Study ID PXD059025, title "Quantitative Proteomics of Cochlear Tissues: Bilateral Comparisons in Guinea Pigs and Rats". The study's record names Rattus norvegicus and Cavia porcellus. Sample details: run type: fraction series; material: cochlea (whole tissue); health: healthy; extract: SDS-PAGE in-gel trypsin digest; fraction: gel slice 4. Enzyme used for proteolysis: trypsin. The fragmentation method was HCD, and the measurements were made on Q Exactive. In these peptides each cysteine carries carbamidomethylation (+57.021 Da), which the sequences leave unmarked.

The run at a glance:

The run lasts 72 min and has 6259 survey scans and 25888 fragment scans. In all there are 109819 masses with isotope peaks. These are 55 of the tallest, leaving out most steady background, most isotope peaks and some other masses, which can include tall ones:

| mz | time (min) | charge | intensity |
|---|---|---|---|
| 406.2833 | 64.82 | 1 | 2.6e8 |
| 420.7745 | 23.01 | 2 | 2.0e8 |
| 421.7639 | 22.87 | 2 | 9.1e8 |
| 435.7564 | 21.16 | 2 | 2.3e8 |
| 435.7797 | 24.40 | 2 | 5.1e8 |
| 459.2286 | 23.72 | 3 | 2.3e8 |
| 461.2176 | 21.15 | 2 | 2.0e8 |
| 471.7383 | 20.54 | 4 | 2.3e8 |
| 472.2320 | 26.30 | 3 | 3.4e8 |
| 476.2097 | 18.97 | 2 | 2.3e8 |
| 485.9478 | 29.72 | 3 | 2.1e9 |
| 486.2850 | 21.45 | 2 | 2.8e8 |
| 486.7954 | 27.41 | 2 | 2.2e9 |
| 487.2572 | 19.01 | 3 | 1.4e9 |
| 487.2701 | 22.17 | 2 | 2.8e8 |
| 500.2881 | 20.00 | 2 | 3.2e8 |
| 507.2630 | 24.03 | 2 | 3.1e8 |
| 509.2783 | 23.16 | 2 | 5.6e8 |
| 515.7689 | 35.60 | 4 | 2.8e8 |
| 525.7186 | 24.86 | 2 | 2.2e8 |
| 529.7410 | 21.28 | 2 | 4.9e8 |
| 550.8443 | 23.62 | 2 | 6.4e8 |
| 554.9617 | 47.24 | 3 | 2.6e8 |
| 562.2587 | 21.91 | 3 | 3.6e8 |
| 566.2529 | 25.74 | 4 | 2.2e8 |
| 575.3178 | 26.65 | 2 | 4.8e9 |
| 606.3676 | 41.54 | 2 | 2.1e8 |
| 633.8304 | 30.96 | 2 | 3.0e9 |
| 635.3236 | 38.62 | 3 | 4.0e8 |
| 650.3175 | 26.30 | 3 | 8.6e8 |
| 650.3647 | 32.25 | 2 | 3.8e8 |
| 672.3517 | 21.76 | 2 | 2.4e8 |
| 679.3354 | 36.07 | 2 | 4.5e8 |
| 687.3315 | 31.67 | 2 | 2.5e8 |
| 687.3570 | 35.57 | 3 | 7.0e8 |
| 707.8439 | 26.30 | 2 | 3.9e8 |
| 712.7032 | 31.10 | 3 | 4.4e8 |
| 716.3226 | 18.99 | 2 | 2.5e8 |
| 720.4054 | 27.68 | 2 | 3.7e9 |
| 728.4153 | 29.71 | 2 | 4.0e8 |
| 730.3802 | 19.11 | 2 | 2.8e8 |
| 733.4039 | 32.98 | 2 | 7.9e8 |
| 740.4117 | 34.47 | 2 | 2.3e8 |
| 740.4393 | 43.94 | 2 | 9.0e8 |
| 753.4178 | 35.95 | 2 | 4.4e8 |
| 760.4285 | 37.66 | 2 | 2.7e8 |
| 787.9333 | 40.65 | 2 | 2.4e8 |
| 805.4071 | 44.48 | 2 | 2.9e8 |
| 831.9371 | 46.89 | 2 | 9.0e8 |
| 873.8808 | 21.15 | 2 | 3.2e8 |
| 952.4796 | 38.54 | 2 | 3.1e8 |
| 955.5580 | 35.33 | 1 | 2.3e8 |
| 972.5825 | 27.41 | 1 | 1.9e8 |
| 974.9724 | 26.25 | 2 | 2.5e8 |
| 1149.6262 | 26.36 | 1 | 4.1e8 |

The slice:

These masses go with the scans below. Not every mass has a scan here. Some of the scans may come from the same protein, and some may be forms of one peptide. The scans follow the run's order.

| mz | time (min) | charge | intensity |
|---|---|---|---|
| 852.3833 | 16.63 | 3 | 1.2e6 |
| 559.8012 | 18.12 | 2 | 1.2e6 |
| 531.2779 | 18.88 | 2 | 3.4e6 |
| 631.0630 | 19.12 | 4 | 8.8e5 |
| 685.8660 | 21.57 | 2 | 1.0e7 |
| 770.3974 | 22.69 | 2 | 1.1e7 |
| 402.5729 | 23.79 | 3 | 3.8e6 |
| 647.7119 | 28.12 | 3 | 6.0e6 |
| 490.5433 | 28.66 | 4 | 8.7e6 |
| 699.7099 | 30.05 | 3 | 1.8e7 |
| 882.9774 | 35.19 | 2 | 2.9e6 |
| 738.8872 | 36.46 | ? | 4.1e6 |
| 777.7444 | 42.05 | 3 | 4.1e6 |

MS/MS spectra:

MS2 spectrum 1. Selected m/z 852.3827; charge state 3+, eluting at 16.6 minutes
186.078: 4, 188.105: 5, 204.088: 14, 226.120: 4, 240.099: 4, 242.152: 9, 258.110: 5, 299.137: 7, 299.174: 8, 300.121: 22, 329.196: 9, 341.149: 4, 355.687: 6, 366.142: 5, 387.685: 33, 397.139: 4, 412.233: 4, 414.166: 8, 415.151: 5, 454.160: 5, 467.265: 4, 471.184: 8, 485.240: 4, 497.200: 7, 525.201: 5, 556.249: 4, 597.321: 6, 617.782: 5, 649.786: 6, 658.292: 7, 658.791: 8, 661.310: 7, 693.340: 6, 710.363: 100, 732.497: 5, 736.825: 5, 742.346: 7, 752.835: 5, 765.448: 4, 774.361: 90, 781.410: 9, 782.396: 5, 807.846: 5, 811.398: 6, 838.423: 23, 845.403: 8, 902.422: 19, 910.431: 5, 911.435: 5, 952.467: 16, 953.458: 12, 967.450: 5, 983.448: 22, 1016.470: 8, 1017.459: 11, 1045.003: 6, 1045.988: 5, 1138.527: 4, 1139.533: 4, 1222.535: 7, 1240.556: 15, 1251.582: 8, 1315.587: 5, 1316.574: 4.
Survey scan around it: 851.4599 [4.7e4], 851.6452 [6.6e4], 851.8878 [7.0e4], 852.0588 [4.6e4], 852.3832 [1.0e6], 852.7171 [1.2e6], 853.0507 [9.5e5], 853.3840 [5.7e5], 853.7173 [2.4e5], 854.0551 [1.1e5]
Marked peaks:
y3 +GPR 329.196
y6 +GQM[Oxidation] 661.310
y7 +P[Oxidation] 774.361
y7(2+) 387.685
y8 +A 845.403
y9 +G 902.422
y10 +N 1016.470
y13 +P[Oxidation]GE 1315.587
y13(2+) 658.292
b11 983.448
b14 +P[Oxidation]GS 1240.556
y4-64 412.233
y7-64 710.363
y7-64(2+) 355.687
y9-64 838.423
y10-64 952.467
y12-64 1138.527
y13-64 1251.582
y13-17(2+) 649.786
b6-18 497.200
b14-18 1222.535
int AGP 226.120
int P[Oxidation]GS-18 240.099
int P[Oxidation]GS 258.110
int P[Oxidation]GQ 299.137
int GEP[Oxidation] 300.121
int P[Oxidation]GEN 414.166
int P[Oxidation]AGPK 467.265
int P[Oxidation]GENG 471.184
y13(2+) isotope 658.791
y12-64 isotope 1139.533
Putative peptide: GDTGP[Oxidation]AGPKGEP[Oxidation]GSP[Oxidation]GENGAP[Oxidation]GQM[Oxidation]GPR
Confidence in the match: long shot
Other possibilities: GDTGPAGP[Oxidation]KGEP[Oxidation]GSP[Oxidation]GENGAP[Oxidation]GQM[Oxidation]GPR [long shot]

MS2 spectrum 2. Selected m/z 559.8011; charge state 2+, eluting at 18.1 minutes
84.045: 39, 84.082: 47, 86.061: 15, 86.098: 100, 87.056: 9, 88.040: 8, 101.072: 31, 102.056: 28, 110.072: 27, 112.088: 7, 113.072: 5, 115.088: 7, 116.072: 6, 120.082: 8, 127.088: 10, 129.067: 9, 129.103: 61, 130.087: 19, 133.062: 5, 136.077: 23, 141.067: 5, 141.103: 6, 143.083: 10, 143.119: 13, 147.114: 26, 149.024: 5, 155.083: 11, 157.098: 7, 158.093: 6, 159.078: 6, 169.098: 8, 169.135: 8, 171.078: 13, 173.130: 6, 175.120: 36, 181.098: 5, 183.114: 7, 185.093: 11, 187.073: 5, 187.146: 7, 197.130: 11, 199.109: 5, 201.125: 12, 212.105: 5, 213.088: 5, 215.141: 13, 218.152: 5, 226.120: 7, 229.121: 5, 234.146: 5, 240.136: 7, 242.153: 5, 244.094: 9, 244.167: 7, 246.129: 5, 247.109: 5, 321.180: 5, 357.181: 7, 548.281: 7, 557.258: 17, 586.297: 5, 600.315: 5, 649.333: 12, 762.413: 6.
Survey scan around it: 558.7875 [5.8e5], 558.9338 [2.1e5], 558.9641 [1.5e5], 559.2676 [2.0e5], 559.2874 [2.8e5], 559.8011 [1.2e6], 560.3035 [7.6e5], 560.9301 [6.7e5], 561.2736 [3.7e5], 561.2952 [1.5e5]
Marked peaks:
y1 +R 175.120
y5 548.281
y6 +T 649.333
y7 +L 762.413
b2 +LD 229.121
b3 +Q 357.181
y1-17 158.093
a2 201.125
imm Q-17 84.045
imm L/I 86.098
imm N 87.056
imm D 88.040
imm Q 101.072
imm R-17 112.088
Putative peptide: LDQLTTNSAR
Confidence in the match: near certain

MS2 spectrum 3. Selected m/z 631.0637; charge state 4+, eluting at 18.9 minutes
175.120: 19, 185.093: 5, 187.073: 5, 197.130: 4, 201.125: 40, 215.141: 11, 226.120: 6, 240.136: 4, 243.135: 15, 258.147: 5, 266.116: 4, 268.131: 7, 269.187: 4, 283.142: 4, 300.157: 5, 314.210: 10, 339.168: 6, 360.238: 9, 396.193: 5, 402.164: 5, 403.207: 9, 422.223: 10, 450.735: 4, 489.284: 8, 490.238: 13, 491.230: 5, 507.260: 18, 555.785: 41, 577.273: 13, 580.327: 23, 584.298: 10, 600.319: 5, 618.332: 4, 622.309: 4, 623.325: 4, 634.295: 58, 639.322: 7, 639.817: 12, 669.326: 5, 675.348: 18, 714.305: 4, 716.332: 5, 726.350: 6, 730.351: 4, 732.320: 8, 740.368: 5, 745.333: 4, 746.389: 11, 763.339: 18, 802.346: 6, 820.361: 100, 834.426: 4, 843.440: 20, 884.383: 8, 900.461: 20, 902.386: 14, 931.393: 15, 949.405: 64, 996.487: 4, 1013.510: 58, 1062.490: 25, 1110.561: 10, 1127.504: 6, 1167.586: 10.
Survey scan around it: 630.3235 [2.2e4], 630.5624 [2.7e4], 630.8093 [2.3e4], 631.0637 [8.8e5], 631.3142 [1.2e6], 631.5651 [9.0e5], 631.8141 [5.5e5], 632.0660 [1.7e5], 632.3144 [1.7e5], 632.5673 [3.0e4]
Marked peaks:
y1 +R 175.120
y3 +GK 360.238
y4 +E 489.284
y5 +E 618.332
y6 +G 675.348
y7 +A 746.389
y8 +P 843.440
y8(2+) 422.223
y9 +G 900.461
y9(2+) 450.735
y10 +P[Oxidation] 1013.510
y10(2+) 507.260
y11 +P 1110.561
y11(2+) 555.785
y12 +G 1167.586
y12(2+) 584.298
y21(2+) 996.487
b5 402.164
b8 +KGE 716.332
b13 1127.504
y5-18 600.319
y13-18(2+) 639.322
y13-17(2+) 639.817
int GPA 226.120
int GPP[Oxidation] 268.131
int QGP 283.142
int P[Oxidation]GPA 339.168
int QGPP[Oxidation] 396.193
Putative peptide: GDTGAKGEP[Oxidation]GP[Oxidation]AGVQGPP[Oxidation]GPAGEEGKR
Confidence in the match: toss-up

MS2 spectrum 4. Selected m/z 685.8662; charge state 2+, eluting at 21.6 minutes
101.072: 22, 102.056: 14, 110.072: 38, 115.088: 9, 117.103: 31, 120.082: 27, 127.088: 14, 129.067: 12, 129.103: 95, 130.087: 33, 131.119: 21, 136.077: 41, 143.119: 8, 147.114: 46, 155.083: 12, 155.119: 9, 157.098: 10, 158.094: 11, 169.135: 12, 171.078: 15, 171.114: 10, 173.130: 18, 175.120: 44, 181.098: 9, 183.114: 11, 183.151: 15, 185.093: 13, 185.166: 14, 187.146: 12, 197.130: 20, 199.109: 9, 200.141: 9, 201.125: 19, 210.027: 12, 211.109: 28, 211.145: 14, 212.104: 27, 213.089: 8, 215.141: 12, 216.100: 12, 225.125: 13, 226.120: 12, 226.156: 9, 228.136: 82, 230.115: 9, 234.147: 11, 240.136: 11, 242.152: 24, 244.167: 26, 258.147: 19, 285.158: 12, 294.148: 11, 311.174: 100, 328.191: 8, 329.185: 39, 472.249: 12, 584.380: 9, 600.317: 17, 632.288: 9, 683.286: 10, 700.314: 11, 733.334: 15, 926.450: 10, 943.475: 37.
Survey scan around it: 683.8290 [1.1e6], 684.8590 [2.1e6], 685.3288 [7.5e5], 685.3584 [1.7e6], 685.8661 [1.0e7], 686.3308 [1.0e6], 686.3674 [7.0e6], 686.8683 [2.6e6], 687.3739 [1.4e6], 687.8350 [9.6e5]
Marked peaks:
y1 +K 147.114
y2 +P 244.167
y5 +CNN 632.288
y6 +T 733.334
y8 +PL 943.475
b2 +VQ 228.136
b3 +T 329.185
y1-18 129.103
y1-17 130.087
y2-18 226.156
y8-17 926.450
b2-17 211.109
b3-18 311.174
a2 200.141
int PLTCNN 700.314
imm Q 101.072
Putative peptide: VQTVPLTCNNPK
Confidence in the match: near certain

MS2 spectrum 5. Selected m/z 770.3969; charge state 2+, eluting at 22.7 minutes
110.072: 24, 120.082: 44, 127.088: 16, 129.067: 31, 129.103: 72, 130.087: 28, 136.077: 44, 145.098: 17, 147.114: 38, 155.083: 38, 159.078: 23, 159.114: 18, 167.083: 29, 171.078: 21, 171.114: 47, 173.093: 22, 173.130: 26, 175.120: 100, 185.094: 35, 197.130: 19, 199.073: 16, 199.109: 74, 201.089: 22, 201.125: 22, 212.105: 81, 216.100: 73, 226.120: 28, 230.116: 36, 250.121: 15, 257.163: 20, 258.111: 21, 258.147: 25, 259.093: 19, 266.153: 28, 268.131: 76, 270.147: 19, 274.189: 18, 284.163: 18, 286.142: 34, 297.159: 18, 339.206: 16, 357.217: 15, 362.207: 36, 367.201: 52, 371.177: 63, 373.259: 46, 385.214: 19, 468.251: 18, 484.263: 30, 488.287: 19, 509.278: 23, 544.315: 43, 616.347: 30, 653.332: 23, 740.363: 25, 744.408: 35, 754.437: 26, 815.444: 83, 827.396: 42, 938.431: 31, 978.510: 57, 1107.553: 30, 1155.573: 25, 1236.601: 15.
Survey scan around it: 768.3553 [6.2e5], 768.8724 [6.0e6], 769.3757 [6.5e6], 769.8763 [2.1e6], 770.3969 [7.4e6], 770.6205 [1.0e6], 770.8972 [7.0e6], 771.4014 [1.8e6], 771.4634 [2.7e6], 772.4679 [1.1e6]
Marked peaks:
y1 +K 147.114
y3 +SQ 362.207
y4 +F 509.278
y6 +GS 653.332
y7 +S 740.363
y8 +S 827.396
y11 +TVQ 1155.573
b2 +TP 199.109
b3 +S 286.142
b4 +V 385.214
y1-18 129.103
y1-17 130.087
y2-18 257.163
y9-17 938.431
b3-18 268.131
b4-18 367.201
b5-18 468.251
a2 171.114
a3 258.147
a4 357.217
int PSV-18 266.153
int PSV 284.163
imm F 120.082
Putative peptide: TPSVTVQSSGSFSQK
Confidence in the match: near certain
Further peaks fit a co-eluting peptide: ATGAEEYAQQDVVR, charge 2, m/z 768.87; its peaks: b2 173.093, y1 175.120, b3 230.116, y2 274.189, y3 373.259, y4 488.287, y5 616.347, y6 744.408, y7 815.444, y8 978.510, y9 1107.553, y10 1236.601

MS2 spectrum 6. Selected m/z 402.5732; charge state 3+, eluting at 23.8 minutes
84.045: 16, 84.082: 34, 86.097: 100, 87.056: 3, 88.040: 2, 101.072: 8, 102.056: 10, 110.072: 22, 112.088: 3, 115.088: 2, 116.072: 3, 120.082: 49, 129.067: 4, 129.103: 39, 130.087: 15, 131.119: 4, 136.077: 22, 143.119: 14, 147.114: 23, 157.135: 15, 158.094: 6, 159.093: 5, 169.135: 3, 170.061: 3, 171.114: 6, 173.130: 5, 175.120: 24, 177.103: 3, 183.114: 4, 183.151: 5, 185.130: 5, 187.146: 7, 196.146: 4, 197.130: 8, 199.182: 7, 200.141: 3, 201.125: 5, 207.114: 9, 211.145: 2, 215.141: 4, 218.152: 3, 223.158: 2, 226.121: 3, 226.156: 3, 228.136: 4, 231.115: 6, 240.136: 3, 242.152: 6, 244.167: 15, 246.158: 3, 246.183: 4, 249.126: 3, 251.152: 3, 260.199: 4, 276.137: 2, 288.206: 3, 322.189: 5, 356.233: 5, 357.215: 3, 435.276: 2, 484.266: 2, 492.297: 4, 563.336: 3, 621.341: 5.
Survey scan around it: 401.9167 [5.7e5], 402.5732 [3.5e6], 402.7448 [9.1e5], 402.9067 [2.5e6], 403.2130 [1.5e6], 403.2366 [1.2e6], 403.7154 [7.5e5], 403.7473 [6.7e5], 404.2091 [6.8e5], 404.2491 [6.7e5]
Marked peaks: no ion series assigned
Putative peptide: none found

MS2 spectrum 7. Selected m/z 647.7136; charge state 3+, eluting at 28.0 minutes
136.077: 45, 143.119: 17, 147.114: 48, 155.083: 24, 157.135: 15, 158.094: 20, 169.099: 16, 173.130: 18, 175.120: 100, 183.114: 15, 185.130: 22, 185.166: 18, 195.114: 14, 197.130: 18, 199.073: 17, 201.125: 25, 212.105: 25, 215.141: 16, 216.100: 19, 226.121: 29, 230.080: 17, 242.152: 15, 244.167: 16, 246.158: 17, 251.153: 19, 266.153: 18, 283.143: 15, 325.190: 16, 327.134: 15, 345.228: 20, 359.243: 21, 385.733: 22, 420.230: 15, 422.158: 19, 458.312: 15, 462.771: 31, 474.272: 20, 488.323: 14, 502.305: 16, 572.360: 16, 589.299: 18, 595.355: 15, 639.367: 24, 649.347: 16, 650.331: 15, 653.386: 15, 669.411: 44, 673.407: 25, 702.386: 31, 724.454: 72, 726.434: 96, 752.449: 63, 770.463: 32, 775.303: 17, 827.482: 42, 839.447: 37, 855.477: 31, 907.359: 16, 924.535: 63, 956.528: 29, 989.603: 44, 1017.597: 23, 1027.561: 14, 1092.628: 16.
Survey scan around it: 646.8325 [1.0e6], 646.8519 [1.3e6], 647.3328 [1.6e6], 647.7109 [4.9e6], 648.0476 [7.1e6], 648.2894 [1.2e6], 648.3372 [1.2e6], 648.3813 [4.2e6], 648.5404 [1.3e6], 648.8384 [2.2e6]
Marked peaks:
y1 +R 175.120
y4 +VTL 488.323
y6 +GQ 673.407
y7 +P 770.463
y7(2+) 385.733
y8 +G 827.482
y9 +P 924.535
y9(2+) 462.771
y11 +PA 1092.628
b2 +LQ 242.152
b6 653.386
b7 +V 752.449
b10 +PPA 1017.597
y1-17 158.094
a7 724.454
a10 989.603
int GPG 212.105
int APG 226.121
int PPA 266.153
int PGQ 283.143
int PPAPG 420.230
Putative peptide: LQSRPAVPPAPGPGQVTLR
Confidence in the match: near certain

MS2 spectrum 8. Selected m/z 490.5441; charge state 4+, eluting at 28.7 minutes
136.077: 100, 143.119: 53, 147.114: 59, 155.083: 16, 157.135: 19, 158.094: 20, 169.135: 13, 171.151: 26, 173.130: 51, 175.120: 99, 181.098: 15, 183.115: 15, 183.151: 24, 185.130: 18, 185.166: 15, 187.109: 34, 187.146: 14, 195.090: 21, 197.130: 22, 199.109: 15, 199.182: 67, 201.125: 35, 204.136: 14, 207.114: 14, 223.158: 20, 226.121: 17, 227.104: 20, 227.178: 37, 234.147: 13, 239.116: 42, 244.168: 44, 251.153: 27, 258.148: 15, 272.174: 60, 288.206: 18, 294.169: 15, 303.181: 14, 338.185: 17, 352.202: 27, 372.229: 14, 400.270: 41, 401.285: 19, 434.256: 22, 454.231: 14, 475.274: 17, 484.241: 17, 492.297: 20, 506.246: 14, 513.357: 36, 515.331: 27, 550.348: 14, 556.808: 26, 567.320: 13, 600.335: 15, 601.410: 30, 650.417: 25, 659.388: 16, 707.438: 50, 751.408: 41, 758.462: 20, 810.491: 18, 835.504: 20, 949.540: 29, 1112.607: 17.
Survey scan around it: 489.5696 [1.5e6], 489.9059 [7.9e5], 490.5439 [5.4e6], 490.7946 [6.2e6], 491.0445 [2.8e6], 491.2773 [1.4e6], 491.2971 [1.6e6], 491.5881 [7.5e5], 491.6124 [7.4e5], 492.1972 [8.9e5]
Marked peaks:
y1 +R 175.120
y2 +P 272.174
y3 +K 400.270
y4 +I 513.357
y5 +H 650.417
y6 +G 707.438
y7 +Q 835.504
y8 +N 949.540
y8(2+) 475.274
y9 +Y 1112.607
y9(2+) 556.808
y1-17 158.094
a2 171.151
int VTH 338.185
int THL 352.202
imm Y 136.077
Putative peptide: VVTHLLALYNQGHIKPR
Confidence in the match: near certain

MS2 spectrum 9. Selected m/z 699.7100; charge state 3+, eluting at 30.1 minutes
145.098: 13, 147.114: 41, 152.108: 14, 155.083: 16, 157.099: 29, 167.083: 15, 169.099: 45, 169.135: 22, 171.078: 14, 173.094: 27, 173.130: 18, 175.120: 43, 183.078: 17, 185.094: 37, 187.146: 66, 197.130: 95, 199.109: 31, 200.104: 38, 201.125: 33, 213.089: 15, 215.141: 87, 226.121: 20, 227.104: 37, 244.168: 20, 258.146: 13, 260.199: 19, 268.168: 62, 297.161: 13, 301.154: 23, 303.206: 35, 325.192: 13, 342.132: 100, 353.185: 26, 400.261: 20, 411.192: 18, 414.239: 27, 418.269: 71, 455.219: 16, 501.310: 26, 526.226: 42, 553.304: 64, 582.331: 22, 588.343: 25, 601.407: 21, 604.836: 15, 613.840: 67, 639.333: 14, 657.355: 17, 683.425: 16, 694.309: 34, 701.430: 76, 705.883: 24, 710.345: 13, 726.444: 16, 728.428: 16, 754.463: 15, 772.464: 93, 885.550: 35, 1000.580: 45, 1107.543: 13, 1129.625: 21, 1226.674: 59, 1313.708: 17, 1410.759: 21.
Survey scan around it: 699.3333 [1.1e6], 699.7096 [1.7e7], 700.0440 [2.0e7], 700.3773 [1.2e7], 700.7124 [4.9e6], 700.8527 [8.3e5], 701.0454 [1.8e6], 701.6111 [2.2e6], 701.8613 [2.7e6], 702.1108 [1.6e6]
Marked peaks: no ion series assigned
Putative peptide: unidentified

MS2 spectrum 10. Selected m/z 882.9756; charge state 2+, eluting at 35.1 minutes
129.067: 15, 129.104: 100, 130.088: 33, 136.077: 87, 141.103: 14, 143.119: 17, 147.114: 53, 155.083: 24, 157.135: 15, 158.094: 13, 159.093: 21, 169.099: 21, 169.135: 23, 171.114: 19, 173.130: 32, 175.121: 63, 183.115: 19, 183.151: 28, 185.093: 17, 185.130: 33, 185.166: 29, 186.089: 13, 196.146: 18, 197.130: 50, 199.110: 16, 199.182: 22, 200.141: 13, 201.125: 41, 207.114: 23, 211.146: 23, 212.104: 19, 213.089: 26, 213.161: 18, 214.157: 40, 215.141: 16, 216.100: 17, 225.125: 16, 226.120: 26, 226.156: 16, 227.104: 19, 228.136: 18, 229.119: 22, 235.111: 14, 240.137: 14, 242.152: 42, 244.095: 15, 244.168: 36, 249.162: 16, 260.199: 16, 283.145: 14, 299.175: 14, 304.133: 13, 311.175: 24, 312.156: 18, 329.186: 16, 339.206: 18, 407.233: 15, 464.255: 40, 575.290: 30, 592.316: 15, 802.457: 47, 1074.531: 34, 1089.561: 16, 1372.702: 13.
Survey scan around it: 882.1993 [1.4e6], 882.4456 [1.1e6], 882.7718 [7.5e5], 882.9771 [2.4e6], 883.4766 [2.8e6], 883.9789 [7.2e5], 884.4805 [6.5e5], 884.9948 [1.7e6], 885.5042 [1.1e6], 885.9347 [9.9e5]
Marked peaks:
y1 +K 147.114
y3 +PY 407.233
y4 +G 464.255
y5 +Q 592.316
y7 +PI 802.457
y10 +SAE 1089.561
b2 +QL 242.152
b3 +S 329.186
y1-18 129.104
y1-17 130.088
y5-17 575.290
b2-17 225.125
b3-18 311.175
b3-17 312.156
a2 214.157
int QGP 283.145
int IQG 299.175
int PIQ 339.206
imm Y 136.077
Putative peptide: QLSFSLSAEPIQGPYK
Confidence in the match: very likely

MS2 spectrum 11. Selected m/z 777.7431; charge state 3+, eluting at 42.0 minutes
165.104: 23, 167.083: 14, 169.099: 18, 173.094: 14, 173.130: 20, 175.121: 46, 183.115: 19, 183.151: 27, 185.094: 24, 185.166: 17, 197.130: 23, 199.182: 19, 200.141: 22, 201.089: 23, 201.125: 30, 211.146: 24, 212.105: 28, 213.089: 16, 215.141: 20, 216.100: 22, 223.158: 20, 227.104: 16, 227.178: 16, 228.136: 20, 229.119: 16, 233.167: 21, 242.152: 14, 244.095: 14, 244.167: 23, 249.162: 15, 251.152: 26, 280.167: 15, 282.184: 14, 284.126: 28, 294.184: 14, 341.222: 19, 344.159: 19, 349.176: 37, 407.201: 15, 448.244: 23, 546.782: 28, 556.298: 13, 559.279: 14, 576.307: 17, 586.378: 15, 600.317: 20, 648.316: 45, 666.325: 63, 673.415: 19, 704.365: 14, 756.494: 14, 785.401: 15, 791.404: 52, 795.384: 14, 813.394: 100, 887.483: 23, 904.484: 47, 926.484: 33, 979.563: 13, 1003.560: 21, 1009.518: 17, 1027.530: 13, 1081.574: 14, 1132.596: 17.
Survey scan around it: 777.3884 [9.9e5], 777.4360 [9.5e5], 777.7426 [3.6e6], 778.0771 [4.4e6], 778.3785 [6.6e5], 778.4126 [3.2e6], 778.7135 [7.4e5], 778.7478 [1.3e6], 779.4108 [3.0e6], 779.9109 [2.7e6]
Marked peaks:
y3 +SDK 349.176
y4 +V 448.244
y5 +Q 576.307
y6 +Q 704.365
y7 +S 791.404
y8 +I 904.484
y9 +V 1003.560
y10 +E 1132.596
b2 +HI 251.152
b6 666.325
b7 +F 813.394
b7(2+) 407.201
b8 +L 926.484
b9 +T 1027.530
b11(2+) +TA 600.317
y5-17 559.279
b6-18 648.316
b7-18 795.384
b9-18 1009.518
a2 223.158
a7 785.401
int TA 173.094
int IS-28 173.130
int IS-18 183.115
int LT-18 197.130
int IN-28 200.141
int AE 201.089
int IS 201.125
int LT 215.141
int SQ 216.100
int IN 228.136
int EV 229.119
int SQQ 344.159
Putative peptide: HINDSVFLTTAEVISQQVSDK
Confidence in the match: near certain

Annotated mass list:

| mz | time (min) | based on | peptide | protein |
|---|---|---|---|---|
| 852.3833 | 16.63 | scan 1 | GDTGP[Oxidation]AGPKGEP[Oxidation]GSP[Oxidation]GENGAP[Oxidation]GQM[Oxidation]GPR (only a guess) | Col1a1, if the peptide is right |
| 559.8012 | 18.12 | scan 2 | LDQLTTNSAR | Gfap |
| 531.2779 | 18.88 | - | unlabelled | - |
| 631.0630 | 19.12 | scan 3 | GDTGAKGEP[Oxidation]GP[Oxidation]AGVQGPP[Oxidation]GPAGEEGKR (only a guess) | Col1a1, if the peptide is right |
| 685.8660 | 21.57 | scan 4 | VQTVPLTCNNPK | A1i3 (or a close relative) |
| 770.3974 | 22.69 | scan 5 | TPSVTVQSSGSFSQK | A1i3 (or a close relative) |
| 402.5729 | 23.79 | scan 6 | unlabelled | - |
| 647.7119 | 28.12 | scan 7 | LQSRPAVPPAPGPGQVTLR | Vat1 |
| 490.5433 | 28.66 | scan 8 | VVTHLLALYNQGHIKPR | Vat1 |
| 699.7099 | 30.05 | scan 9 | unlabelled | - |
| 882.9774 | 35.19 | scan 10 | QLSFSLSAEPIQGPYK | A1i3 (or a close relative) |
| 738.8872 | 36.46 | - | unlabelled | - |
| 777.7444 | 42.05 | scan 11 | HINDSVFLTTAEVISQQVSDK | Me1 |

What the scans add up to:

- Scans 4, 5 and 10: 3 peptides of Alpha-1-inhibitor 3 (A1i3, P14046). These scans cover residues 189-204, 1278-1292 and 1348-1359 of its 1477 residues. Each could also come from a close relative.
- Scans 7 and 8: 2 peptides of Synaptic vesicle membrane protein VAT-1 homolog (Vat1, Q3MIE4). These scans cover residues 75-93 and 352-368 of its 404 residues.